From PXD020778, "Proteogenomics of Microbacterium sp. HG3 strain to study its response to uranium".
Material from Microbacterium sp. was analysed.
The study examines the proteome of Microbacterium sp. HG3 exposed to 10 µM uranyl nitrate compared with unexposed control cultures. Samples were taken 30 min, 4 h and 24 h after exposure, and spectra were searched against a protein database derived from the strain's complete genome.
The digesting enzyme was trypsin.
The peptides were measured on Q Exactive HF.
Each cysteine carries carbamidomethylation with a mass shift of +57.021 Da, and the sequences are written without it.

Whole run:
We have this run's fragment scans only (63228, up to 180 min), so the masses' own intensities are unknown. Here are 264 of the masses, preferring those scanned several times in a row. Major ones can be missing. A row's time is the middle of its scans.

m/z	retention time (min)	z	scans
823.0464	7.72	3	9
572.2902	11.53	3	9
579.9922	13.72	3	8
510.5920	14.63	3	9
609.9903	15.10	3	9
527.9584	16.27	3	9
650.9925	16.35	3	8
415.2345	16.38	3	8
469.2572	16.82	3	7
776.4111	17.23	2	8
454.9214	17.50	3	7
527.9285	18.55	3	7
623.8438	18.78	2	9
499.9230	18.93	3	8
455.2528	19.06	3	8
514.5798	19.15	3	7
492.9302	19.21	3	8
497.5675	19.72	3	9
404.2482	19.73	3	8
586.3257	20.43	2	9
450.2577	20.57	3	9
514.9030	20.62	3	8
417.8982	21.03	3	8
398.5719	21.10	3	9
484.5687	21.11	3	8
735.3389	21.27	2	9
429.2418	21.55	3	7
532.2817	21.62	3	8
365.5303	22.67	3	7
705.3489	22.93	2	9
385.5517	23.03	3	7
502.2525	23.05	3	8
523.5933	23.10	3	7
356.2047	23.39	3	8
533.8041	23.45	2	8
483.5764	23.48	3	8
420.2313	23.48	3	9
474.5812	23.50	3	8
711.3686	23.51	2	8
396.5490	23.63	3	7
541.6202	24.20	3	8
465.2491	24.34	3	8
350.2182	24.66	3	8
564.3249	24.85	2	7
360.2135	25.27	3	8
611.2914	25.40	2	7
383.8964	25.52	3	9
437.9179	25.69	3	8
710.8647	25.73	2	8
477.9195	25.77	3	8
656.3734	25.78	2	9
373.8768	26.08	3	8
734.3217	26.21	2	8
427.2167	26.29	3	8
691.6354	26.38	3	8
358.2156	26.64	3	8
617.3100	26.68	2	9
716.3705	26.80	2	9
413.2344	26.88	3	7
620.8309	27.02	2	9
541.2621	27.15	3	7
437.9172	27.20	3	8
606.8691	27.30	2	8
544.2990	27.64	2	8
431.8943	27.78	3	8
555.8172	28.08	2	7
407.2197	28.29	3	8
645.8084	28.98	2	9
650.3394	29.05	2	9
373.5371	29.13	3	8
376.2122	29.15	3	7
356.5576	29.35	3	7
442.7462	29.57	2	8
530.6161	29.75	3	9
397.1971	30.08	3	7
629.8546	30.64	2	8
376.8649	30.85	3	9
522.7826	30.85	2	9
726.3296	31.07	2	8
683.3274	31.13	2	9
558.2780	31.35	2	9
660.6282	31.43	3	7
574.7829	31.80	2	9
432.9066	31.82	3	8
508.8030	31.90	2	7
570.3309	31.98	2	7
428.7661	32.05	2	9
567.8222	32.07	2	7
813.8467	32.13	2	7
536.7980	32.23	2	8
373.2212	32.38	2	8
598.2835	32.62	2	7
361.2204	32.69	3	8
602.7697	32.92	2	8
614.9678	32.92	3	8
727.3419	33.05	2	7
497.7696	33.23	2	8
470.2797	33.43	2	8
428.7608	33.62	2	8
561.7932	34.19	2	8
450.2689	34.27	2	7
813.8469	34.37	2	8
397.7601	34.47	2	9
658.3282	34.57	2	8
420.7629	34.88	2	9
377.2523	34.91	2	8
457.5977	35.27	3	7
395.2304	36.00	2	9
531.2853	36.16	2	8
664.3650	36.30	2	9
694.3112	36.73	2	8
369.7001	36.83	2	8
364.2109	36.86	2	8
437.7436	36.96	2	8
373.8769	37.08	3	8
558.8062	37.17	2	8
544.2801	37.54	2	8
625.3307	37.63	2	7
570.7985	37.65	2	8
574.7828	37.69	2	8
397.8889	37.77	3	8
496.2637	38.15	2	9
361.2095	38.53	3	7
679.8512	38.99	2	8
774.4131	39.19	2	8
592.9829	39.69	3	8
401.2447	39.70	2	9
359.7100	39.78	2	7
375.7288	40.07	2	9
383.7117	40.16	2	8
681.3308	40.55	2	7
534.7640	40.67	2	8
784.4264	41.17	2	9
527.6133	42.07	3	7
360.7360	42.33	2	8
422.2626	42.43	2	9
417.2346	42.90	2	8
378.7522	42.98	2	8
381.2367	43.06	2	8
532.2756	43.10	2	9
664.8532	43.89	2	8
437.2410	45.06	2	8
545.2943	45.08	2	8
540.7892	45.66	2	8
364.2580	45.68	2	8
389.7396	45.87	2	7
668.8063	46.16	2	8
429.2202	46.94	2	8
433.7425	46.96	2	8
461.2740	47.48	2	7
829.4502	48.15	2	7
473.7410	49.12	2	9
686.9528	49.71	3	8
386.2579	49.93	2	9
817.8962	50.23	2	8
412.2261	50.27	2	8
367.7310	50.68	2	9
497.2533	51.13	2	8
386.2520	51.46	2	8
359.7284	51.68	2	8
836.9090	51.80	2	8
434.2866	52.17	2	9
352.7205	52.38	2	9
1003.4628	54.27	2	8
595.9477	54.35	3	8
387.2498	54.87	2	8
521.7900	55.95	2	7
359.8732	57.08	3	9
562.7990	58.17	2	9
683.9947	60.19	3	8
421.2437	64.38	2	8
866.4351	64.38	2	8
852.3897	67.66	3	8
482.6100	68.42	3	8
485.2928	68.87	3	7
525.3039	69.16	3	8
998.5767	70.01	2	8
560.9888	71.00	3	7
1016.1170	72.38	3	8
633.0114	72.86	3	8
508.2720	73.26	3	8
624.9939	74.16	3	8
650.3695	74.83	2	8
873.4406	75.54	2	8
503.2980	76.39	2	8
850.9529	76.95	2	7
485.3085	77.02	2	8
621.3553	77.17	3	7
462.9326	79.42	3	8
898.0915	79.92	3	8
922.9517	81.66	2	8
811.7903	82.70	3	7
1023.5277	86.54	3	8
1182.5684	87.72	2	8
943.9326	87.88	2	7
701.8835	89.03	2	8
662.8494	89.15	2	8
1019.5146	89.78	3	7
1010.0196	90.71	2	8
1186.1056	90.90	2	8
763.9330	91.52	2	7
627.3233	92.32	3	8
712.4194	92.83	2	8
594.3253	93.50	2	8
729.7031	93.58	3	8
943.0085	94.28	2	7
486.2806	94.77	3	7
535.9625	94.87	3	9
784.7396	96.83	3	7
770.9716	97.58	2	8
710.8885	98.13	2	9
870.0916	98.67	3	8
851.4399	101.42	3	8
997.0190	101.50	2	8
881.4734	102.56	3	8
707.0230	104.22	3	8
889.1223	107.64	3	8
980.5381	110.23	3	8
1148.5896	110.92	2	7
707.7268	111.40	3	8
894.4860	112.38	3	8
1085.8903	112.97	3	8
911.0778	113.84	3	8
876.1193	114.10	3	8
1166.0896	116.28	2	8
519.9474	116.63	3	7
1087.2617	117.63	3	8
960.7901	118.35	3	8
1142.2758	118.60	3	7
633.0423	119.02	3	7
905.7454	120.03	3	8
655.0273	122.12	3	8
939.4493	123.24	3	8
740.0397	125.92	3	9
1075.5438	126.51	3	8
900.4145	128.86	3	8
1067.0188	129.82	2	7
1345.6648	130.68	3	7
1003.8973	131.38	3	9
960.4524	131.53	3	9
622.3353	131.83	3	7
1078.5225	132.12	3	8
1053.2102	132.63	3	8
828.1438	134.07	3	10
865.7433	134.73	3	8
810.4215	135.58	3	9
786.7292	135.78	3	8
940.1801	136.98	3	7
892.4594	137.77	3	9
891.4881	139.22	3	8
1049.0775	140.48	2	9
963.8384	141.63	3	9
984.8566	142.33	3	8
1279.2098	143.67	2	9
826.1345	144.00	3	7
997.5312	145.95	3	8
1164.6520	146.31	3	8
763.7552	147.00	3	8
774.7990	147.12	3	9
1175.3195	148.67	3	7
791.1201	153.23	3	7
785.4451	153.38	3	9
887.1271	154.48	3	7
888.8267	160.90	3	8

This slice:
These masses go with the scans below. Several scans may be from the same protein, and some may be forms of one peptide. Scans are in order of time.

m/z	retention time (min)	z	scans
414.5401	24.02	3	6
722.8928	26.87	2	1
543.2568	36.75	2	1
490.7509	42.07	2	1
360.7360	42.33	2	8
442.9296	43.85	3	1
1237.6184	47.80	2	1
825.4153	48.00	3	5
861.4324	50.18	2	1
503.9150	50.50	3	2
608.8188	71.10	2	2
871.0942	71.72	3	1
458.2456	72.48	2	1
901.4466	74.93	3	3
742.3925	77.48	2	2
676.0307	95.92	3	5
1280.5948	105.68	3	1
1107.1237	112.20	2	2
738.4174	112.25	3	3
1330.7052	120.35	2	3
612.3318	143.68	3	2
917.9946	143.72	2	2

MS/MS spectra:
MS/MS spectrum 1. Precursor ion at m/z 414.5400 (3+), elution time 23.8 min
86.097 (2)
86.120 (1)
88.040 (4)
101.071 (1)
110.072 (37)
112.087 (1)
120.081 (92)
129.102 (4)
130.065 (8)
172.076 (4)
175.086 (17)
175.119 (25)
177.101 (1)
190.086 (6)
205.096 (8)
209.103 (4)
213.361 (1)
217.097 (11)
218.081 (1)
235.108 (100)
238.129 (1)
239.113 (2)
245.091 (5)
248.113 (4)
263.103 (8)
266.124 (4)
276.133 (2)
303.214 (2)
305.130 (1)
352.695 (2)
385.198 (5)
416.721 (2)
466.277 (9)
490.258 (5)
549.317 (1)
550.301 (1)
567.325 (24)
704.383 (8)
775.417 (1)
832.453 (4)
Best hit: DFFGAHTYKR (almost certain, 99%)
Explained peaks: 175.12 -> y1, 303.21 -> y2, 466.28 -> y3, 567.33 -> y4, 704.38 -> y5, 352.70 -> y5^2, 775.42 -> y6, 416.72 -> y7^2, 490.26 -> y8^2, 263.10 -> b2, 549.32 -> y4-H2O, 550.30 -> y4-NH3, 245.09 -> b2-H2O, 88.04 -> a1, 235.11 -> a2, 177.10 -> FG-CO internal, 205.10 -> FG internal, 209.10 -> AH internal, 239.11 -> HT internal, 266.12 -> GAH internal, 276.13 -> FGA internal, 110.07 -> Imm-H, 112.09 -> Imm-R-NH3, 120.08 -> Imm-F

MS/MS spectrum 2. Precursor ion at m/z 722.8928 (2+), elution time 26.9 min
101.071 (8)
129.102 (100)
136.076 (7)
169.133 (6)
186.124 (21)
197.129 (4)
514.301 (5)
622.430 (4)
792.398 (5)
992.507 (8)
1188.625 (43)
Best hit: AGKPVTVYDEPLR (highly likely, 90%)
Explained peaks: 514.30 -> y4, 792.40 -> y6, 992.51 -> y8, 1188.63 -> y10, 101.07 -> a2, 136.08 -> Imm-Y

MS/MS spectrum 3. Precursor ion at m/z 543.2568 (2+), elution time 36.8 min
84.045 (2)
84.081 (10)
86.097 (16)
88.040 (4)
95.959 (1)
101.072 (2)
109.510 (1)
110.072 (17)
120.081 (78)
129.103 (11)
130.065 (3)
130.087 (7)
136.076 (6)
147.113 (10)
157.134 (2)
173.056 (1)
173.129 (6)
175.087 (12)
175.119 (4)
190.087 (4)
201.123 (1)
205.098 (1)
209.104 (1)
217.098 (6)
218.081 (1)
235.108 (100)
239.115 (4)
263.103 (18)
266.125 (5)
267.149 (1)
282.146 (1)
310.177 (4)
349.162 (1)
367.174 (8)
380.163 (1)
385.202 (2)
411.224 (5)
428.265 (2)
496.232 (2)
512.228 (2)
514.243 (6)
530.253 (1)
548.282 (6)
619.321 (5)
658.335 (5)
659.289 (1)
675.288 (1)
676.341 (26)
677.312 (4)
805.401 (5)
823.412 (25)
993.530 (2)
Compared with scan 1, this peptide measures about 156.10 Da lighter. The peaks in common include scan 1's b2. Moved by the same mass: scan 1's y2 to 147.11 (y1 here), y3 to 310.18 (y2 here), y4 to 411.22 (y3 here), y5 to 548.28 (y4 here), y6 to 619.32 (y5 here).
Best hit: DFFGAHTYK (almost certain, 99%)
Explained peaks: 147.11 -> y1, 310.18 -> y2, 411.22 -> y3, 548.28 -> y4, 619.32 -> y5, 676.34 -> y6, 823.41 -> y7, 263.10 -> b2, 675.29 -> b6, 129.10 -> y1-H2O, 130.09 -> y1-NH3, 658.34 -> y6-H2O, 805.40 -> y7-H2O, 88.04 -> a1, 235.11 -> a2, 205.10 -> FG internal, 209.10 -> AH internal, 239.12 -> HT internal, 266.13 -> GAH internal, 367.17 -> GAHT internal, 84.08 -> Imm-K-NH3, 110.07 -> Imm-H, 120.08 -> Imm-F, 136.08 -> Imm-Y

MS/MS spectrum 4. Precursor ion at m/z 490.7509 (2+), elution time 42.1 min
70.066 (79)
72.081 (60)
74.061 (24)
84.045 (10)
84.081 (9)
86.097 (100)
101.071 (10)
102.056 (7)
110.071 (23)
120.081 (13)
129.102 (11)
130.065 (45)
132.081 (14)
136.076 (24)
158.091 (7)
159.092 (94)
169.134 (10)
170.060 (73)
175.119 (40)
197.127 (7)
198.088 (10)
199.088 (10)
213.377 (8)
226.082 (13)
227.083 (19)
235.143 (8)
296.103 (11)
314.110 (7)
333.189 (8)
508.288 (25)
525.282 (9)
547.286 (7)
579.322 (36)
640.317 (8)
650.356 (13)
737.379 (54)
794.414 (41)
Best hit: WGSAAGYLR (almost certain, 99%)
Explained peaks: 175.12 -> y1, 508.29 -> y4, 579.32 -> y5, 650.36 -> y6, 794.41 -> y8, 158.09 -> y1-NH3, 86.10 -> Imm-L/I, 136.08 -> Imm-Y, 159.09 -> Imm-W

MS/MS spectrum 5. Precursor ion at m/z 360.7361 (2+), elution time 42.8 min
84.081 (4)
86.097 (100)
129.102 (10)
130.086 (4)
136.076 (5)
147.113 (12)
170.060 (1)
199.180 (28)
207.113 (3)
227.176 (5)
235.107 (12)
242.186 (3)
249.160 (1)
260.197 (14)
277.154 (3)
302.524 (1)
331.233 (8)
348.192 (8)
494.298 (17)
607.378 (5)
Best hit: no confident match

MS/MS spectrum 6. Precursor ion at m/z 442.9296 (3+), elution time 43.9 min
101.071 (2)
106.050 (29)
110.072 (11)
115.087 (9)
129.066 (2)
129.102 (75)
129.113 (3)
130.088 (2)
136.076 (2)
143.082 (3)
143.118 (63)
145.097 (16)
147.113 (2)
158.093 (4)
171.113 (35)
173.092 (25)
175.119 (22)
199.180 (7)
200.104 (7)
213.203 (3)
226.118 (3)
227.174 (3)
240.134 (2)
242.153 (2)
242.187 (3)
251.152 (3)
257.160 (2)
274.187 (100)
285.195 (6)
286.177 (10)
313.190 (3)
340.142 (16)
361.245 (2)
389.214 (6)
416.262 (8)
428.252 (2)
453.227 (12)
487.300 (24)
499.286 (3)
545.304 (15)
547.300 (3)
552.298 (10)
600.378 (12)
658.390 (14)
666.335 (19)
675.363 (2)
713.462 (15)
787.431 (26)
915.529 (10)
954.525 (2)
Best hit: VAAGLKELGVDVR (almost certain, 99%)
Explained peaks: 175.12 -> y1, 274.19 -> y2, 389.21 -> y3, 545.30 -> y5, 658.39 -> y6, 787.43 -> y7, 915.53 -> y8, 171.11 -> b2, 242.15 -> b3, 158.09 -> y1-NH3, 257.16 -> y2-NH3, 143.12 -> a2, 101.07 -> AG-CO internal, 115.09 -> AA-CO internal, 129.07 -> AG internal, 143.08 -> AA internal, 200.10 -> AAG internal, 242.19 -> LK internal, 428.25 -> GLKE internal, 129.11 -> Imm-R

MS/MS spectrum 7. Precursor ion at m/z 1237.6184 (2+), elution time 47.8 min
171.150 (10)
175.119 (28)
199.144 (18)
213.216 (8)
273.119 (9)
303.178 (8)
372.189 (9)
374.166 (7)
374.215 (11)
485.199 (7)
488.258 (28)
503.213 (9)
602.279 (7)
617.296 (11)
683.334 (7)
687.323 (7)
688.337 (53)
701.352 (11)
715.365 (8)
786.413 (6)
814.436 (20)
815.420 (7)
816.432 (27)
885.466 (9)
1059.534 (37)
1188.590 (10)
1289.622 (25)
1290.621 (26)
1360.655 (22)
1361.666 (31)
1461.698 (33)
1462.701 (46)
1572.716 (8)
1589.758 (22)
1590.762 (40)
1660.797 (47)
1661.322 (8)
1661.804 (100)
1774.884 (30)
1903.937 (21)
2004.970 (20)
Best hit: VVSGQTEIAQTATEGWKAENAQR (almost certain, 99%)
Explained peaks: 175.12 -> y1, 303.18 -> y2, 374.22 -> y3, 488.26 -> y4, 617.30 -> y5, 688.34 -> y6, 816.43 -> y7, 1059.53 -> y9, 1188.59 -> y10, 1289.62 -> y11, 1360.66 -> y12, 1461.70 -> y13, 1589.76 -> y14, 1660.80 -> y15, 199.14 -> b2, 701.35 -> b7, 814.44 -> b8, 885.47 -> b9, 1572.72 -> y14-NH3, 683.33 -> b7-H2O, 171.15 -> a2, 273.12 -> SGQ internal, 372.19 -> VSGQ internal, 374.17 -> SGQT internal, 1290.62 -> y11 iso1, 1361.67 -> y12 iso1, 1462.70 -> y13 iso1, 1590.76 -> y14 iso1

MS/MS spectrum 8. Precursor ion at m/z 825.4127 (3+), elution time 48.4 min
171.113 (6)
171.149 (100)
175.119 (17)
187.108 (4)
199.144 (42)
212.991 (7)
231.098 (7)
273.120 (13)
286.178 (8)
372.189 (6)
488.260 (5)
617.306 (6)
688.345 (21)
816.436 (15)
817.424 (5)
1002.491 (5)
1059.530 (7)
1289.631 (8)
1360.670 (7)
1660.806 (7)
The same neutral mass as scan 7, in a different charge state. The peaks in common include that scan's y4, y5, y6, y7, y9, y11, y12 and y15.
Best hit: VVSGQTEIAQTATEGWKAENAQR (almost certain, 99%)
Explained peaks: 175.12 -> y1, 488.26 -> y4, 617.31 -> y5, 688.35 -> y6, 816.44 -> y7, 1059.53 -> y9, 1289.63 -> y11, 1360.67 -> y12, 1660.81 -> y15, 1002.49 -> y18^2, 199.14 -> b2, 286.18 -> b3, 171.15 -> a2, 187.11 -> VS internal, 231.10 -> TE internal, 273.12 -> SGQ internal, 372.19 -> VSGQ internal

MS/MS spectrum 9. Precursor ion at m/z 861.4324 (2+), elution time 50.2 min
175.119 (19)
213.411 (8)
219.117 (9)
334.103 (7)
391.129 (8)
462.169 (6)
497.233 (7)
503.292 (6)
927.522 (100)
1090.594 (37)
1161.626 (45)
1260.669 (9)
Best hit: AGGEM[+15.9949]VAYPVVETVQR (highly likely, 90%)
Explained peaks: 175.12 -> y1, 503.29 -> y4, 927.52 -> y8, 1090.59 -> y9, 1161.63 -> y10, 462.17 -> b5, 497.23 -> b6-CH4SO, 391.13 -> GGEM[+15.9949] internal

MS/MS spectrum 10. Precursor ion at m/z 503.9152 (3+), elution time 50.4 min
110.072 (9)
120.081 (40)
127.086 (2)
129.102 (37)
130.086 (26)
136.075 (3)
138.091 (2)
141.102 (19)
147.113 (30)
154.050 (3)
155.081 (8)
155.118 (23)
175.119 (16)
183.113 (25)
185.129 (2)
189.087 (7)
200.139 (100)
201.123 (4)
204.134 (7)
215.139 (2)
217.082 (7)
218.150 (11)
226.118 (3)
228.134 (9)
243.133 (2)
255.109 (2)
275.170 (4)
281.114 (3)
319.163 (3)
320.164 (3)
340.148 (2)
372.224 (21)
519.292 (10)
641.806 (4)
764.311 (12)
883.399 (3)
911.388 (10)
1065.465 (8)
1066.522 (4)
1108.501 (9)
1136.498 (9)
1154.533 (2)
Best hit: NISEFERDFPGAK (almost certain, 99%)
Explained peaks: 147.11 -> y1, 218.15 -> y2, 275.17 -> y3, 138.09 -> y3^2, 372.22 -> y4, 519.29 -> y5, 1066.52 -> y9, 641.81 -> y11^2, 228.13 -> b2, 129.10 -> y1-H2O, 130.09 -> y1-NH3, 201.12 -> y2-NH3, 200.14 -> a2, 127.09 -> PG-CO internal, 155.08 -> PG internal, 189.09 -> SE-CO internal, 217.08 -> SE internal, 226.12 -> PGA internal, 120.08 -> Imm-F

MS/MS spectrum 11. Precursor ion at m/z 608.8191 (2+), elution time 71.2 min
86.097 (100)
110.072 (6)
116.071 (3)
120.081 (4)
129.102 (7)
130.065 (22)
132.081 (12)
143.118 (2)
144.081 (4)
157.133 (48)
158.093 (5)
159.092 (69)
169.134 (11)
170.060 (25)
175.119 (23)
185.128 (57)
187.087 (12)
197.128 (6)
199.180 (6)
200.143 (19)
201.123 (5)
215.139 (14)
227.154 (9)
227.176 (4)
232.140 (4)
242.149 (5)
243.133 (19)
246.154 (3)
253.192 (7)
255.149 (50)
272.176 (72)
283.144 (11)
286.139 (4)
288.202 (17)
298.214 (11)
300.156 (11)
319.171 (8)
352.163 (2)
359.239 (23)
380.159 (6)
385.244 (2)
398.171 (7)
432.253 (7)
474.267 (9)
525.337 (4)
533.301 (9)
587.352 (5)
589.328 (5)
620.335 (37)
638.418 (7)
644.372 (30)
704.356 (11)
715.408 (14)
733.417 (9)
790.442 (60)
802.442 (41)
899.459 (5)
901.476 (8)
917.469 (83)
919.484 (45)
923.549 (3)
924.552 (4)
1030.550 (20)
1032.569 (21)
Best hit: WLDSAGIDLAR (almost certain, 99%)
Explained peaks: 175.12 -> y1, 246.15 -> y2, 359.24 -> y3, 474.27 -> y4, 587.35 -> y5, 644.37 -> y6, 715.41 -> y7, 802.44 -> y8, 917.47 -> y9, 1030.55 -> y10, 158.09 -> y1-NH3, 899.46 -> y9-H2O, 272.18 -> a2, 242.15 -> AGI internal, 286.14 -> GID internal, 300.16 -> DLA internal, 86.10 -> Imm-L/I, 159.09 -> Imm-W
Another precursor seems to contribute: ALLEGLSTLSGR/2 at m/z 608.85, with 185.13 -> b2, 232.14 -> y2, 298.21 -> b3, 319.17 -> y3, 432.25 -> y4, 533.30 -> y5, 620.34 -> y6, 733.42 -> y7, 790.44 -> y8, 919.48 -> y9, 1032.57 -> y10

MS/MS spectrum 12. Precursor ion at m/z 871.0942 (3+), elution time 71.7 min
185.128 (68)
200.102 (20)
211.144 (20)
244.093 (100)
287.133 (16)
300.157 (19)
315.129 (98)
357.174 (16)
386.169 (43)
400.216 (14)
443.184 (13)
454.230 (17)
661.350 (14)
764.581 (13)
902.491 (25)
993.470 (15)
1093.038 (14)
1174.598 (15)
Best hit: IADGAAGAPLAWGDDRGDLQVVACGR (about even, 60%); alternatively something unlisted (about even, 40%)
Explained peaks: 661.35 -> y6, 902.49 -> y8, 185.13 -> b2, 300.16 -> b3, 357.17 -> b4, 200.10 -> GAA internal, 244.09 -> ADG internal, 315.13 -> ADGA internal

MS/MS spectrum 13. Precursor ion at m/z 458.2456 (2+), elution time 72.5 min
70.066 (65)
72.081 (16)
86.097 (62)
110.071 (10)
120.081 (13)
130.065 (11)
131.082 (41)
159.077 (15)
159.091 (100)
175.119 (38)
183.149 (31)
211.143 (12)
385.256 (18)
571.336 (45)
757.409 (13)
Best hit: SAWWLPR (almost certain, 98%)
Explained peaks: 175.12 -> y1, 385.26 -> y3, 571.34 -> y4, 757.41 -> y5, 159.08 -> b2, 131.08 -> a2, 183.15 -> LP-CO internal, 211.14 -> LP internal, 70.07 -> Imm-P, 86.10 -> Imm-L/I, 159.09 -> Imm-W

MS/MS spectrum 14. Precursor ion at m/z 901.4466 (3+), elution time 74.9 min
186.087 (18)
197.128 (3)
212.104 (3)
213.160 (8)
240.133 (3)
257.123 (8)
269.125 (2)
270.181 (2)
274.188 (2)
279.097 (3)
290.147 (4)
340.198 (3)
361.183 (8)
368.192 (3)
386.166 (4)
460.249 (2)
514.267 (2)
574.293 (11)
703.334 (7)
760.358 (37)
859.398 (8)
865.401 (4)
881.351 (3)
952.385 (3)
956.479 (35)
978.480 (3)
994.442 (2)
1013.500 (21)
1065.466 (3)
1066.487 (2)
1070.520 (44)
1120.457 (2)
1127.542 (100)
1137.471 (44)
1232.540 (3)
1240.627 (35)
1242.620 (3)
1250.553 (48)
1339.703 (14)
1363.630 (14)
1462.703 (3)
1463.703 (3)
Best hit: NAAEKTDEYDLIVLGGGPVGENVADR (almost certain, 99%)
Explained peaks: 290.15 -> y2, 361.18 -> y3, 460.25 -> y4, 574.29 -> y5, 703.33 -> y6, 760.36 -> y7, 956.48 -> y9, 1013.50 -> y10, 1070.52 -> y11, 1127.54 -> y12, 1240.63 -> y13, 1339.70 -> y14, 186.09 -> b2, 257.12 -> b3, 386.17 -> b4, 514.27 -> b5, 1137.47 -> b10, 1250.55 -> b11, 1363.63 -> b12, 1462.70 -> b13, 978.48 -> y19-NH3^2, 1232.54 -> b11-H2O, 197.13 -> PV internal, 212.10 -> GGP internal, 213.16 -> IV internal, 269.13 -> GGGP internal, 270.18 -> VLG internal, 279.10 -> YD internal, 1463.70 -> b13 iso1

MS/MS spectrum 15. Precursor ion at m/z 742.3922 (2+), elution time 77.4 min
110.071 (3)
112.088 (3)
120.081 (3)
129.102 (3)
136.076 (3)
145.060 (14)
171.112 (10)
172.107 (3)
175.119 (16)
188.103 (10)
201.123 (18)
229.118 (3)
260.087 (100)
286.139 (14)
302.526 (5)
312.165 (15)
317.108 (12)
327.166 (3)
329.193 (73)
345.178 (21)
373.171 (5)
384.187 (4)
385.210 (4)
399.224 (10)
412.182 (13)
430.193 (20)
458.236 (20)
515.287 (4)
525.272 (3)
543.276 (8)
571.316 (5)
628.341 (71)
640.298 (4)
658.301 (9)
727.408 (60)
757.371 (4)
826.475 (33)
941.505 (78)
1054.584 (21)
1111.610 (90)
Best hit: SGDIGLDVVGLEPGR (almost certain, 99%)
Explained peaks: 175.12 -> y1, 329.19 -> y3, 458.24 -> y4, 571.32 -> y5, 628.34 -> y6, 727.41 -> y7, 826.48 -> y8, 941.51 -> y9, 1054.58 -> y10, 1111.61 -> y11, 145.06 -> b2, 260.09 -> b3, 373.17 -> b4, 430.19 -> b5, 543.28 -> b6, 658.30 -> b7, 757.37 -> b8, 312.17 -> y3-NH3, 412.18 -> b5-H2O, 640.30 -> b7-H2O, 345.18 -> a4, 171.11 -> IG internal, 201.12 -> DI-CO internal, 229.12 -> DI internal, 286.14 -> GDI internal, 385.21 -> GLDV internal, 399.22 -> DIGL internal, 112.09 -> Imm-R-NH3

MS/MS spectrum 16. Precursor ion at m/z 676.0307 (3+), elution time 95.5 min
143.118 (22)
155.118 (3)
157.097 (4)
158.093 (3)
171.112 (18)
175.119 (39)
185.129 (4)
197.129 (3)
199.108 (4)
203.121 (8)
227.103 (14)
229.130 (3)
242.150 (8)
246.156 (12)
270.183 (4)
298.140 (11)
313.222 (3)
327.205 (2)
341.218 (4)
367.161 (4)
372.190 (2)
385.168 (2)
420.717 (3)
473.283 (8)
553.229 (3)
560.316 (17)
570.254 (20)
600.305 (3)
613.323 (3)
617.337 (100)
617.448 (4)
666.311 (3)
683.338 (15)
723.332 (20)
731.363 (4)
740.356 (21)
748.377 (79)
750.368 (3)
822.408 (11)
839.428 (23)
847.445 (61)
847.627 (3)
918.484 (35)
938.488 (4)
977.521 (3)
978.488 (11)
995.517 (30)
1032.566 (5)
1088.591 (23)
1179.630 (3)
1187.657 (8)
Best hit: PEASANIGVVGLAVMGSNLAR (almost certain, 99%)
Explained peaks: 175.12 -> y1, 246.16 -> y2, 473.28 -> y4, 560.32 -> y5, 617.34 -> y6, 748.38 -> y7, 847.45 -> y8, 918.48 -> y9, 1088.59 -> y11, 1187.66 -> y12, 227.10 -> b2, 298.14 -> b3, 385.17 -> b4, 570.25 -> b6, 683.34 -> b7, 740.36 -> b8, 839.43 -> b9, 938.49 -> b10, 995.52 -> b11, 1179.63 -> b13, 158.09 -> y1-NH3, 229.13 -> y2-NH3, 600.31 -> y6-NH3, 367.16 -> b4-H2O, 553.23 -> b6-NH3, 666.31 -> b7-NH3, 723.33 -> b8-NH3, 822.41 -> b9-NH3, 978.49 -> b11-NH3, 199.11 -> a2, 143.12 -> IG-CO internal, 157.10 -> GV internal, 171.11 -> IG internal, 185.13 -> LA internal, 242.15 -> GLA internal, 270.18 -> IGV internal, 341.22 -> VGLA internal, 372.19 -> GSNL internal

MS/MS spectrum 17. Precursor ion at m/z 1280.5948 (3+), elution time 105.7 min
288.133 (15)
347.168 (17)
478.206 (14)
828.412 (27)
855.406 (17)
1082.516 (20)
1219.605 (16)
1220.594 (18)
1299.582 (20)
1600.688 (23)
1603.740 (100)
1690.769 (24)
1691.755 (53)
Best hit: LGDSGLRDPDM[+15.9949]QWDFWTLSPESAHQVTYLMGDR (about even, 60%); alternatively something unlisted (about even, 40%)
Explained peaks: 347.17 -> y3, 478.21 -> y4, 855.41 -> y7, 1082.52 -> y9, 1219.61 -> y10, 1603.74 -> y14, 1690.77 -> y15, 288.13 -> WT internal

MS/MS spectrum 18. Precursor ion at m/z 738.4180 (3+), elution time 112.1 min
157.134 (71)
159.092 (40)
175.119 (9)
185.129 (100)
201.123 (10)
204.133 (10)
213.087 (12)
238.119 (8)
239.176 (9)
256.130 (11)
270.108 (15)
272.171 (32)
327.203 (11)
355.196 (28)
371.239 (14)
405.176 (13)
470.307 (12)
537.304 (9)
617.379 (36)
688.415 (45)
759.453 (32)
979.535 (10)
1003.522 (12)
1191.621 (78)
Best hit: ALVPTGVSIALPDGYAAFVVPR (highly likely, 90%)
Explained peaks: 175.12 -> y1, 272.17 -> y2, 371.24 -> y3, 470.31 -> y4, 617.38 -> y5, 688.42 -> y6, 759.45 -> y7, 979.54 -> y9, 1191.62 -> y11, 185.13 -> b2, 157.13 -> a2, 201.12 -> SI internal, 213.09 -> PD internal, 238.12 -> PTG-H2O internal, 256.13 -> PTG internal, 270.11 -> PDG internal, 355.20 -> VPTG internal

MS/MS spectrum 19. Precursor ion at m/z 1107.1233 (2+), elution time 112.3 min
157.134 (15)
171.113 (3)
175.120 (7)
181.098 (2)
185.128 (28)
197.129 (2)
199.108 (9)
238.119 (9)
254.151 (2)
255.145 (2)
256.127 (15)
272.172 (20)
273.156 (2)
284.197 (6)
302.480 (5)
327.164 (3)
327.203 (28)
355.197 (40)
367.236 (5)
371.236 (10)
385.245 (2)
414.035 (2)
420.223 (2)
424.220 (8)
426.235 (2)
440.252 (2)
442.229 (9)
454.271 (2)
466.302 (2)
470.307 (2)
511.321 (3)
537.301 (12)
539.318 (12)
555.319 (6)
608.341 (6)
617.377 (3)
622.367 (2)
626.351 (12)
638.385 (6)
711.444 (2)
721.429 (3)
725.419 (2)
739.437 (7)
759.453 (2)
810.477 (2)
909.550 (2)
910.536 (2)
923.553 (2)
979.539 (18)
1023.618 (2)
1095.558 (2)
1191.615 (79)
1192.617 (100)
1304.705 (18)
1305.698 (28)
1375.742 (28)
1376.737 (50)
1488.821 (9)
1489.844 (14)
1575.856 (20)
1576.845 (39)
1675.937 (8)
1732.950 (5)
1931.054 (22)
The same neutral mass as scan 18, at another charge and at about the same time. Recurring here: that scan's y1, y2, y3, y4, y5, y7, y9 and y11.
Best hit: ALVPTGVSIALPDGYAAFVVPR (highly likely, 95%)
Explained peaks: 175.12 -> y1, 272.17 -> y2, 371.24 -> y3, 470.31 -> y4, 617.38 -> y5, 759.45 -> y7, 979.54 -> y9, 1191.62 -> y11, 1304.71 -> y12, 1375.74 -> y13, 1488.82 -> y14, 1575.86 -> y15, 185.13 -> b2, 284.20 -> b3, 539.32 -> b6, 638.39 -> b7, 725.42 -> b8, 909.55 -> b10, 255.15 -> y2-NH3, 157.13 -> a2, 511.32 -> a6, 238.12 -> PTG-H2O internal, 256.13 -> PTG internal, 355.20 -> VPTG internal, 385.25 -> SIAL internal, 442.23 -> PTGVS internal, 1192.62 -> y11 iso1, 1305.70 -> y12 iso1

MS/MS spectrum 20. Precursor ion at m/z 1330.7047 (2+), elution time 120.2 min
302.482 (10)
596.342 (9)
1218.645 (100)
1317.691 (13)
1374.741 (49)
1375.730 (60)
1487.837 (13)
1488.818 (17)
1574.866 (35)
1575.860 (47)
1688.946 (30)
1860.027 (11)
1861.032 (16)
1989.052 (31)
Best hit: GTGAWTVQTALSLGVPVSGIAEATFAR (about even, 60%); alternatively something unlisted (about even, 40%)
Explained peaks: 1218.65 -> y12, 1317.69 -> y13, 1374.74 -> y14, 1487.84 -> y15, 1574.87 -> y16, 1860.03 -> y19, 1575.86 -> y16 iso1, 1861.03 -> y19 iso1

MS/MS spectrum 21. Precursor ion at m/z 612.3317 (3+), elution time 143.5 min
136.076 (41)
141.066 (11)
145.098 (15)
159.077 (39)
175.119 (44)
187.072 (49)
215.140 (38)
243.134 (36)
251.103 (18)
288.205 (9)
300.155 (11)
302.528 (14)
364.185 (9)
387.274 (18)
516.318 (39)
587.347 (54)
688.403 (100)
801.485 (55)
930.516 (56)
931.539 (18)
Best hit: GELESYLIEITAEVLR (almost certain, 99%)
Explained peaks: 175.12 -> y1, 288.21 -> y2, 387.27 -> y3, 516.32 -> y4, 587.35 -> y5, 688.40 -> y6, 801.49 -> y7, 930.52 -> y8, 187.07 -> b2, 300.16 -> b3, 159.08 -> a2, 215.14 -> IT internal, 243.13 -> EL internal, 251.10 -> SY internal, 364.19 -> SYL internal, 136.08 -> Imm-Y

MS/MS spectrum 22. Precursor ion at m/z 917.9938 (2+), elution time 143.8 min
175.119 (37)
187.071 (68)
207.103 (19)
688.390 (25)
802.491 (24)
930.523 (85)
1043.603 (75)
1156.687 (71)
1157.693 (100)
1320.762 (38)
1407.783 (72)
The same neutral mass as scan 21, in a different charge state and at about the same time. Recurring here: scan 21's b2, y1, y6 and y8.
Best hit: GELESYLIEITAEVLR (highly likely, 90%)
Explained peaks: 175.12 -> y1, 688.39 -> y6, 930.52 -> y8, 1043.60 -> y9, 1156.69 -> y10, 187.07 -> b2, 1157.69 -> y10 iso1

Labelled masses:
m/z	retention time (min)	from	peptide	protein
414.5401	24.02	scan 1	DFFGAHTYKR	gndA
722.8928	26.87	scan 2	AGKPVTVYDEPLR	-
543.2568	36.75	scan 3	DFFGAHTYK	gndA
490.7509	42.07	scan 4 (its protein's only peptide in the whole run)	WGSAAGYLR	Tyrosine-protein phosphatase (A0AAJ5SJW3) (rests on one peptide)
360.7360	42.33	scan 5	no label	-
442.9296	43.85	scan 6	VAAGLKELGVDVR	NAD(P)/FAD-dependent oxidoreductase (A0AAD3ZX27)
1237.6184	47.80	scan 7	VVSGQTEIAQTATEGWKAENAQR	-
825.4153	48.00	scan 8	VVSGQTEIAQTATEGWKAENAQR	-
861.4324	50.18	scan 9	AGGEM[+15.9949]VAYPVVETVQR	-
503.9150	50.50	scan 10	NISEFERDFPGAK	-
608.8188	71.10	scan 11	WLDSAGIDLAR	NAD(P)/FAD-dependent oxidoreductase (A0AAD3ZX27)
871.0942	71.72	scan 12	IADGAAGAPLAWGDDRGDLQVVACGR (uncertain)	-
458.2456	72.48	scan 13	SAWWLPR	-
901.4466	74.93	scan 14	NAAEKTDEYDLIVLGGGPVGENVADR	NAD(P)/FAD-dependent oxidoreductase (A0AAD3ZX27)
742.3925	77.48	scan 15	SGDIGLDVVGLEPGR	NAD(P)/FAD-dependent oxidoreductase (A0AAD3ZX27)
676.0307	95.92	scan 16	PEASANIGVVGLAVMGSNLAR	gndA
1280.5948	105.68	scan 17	LGDSGLRDPDM[+15.9949]QWDFWTLSPESAHQVTYLMGDR (uncertain)	-
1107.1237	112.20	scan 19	ALVPTGVSIALPDGYAAFVVPR	-
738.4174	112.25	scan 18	ALVPTGVSIALPDGYAAFVVPR	-
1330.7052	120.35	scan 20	GTGAWTVQTALSLGVPVSGIAEATFAR (uncertain)	a variant or close relative of gndA, if the peptide is right
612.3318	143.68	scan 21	GELESYLIEITAEVLR	gndA
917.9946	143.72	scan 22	GELESYLIEITAEVLR	gndA

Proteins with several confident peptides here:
- Scans 1, 3, 16, 21 and 22: 4 peptides of 6-phosphogluconate dehydrogenase, decarboxylating (gndA, A0AAJ5VDA5, Microbacterium maritypicum). These scans cover residues 2-22, 227-242 and 449-458 of its 482 residues. Scan 20 may belong here too.
- Scans 6, 11, 14 and 15: 4 peptides of NAD(P)/FAD-dependent oxidoreductase (F6W70_16345, A0AAD3ZX27, Microbacterium maritypicum). These scans cover residues 2-27, 106-116, 225-237 and 277-291 of its 478 residues.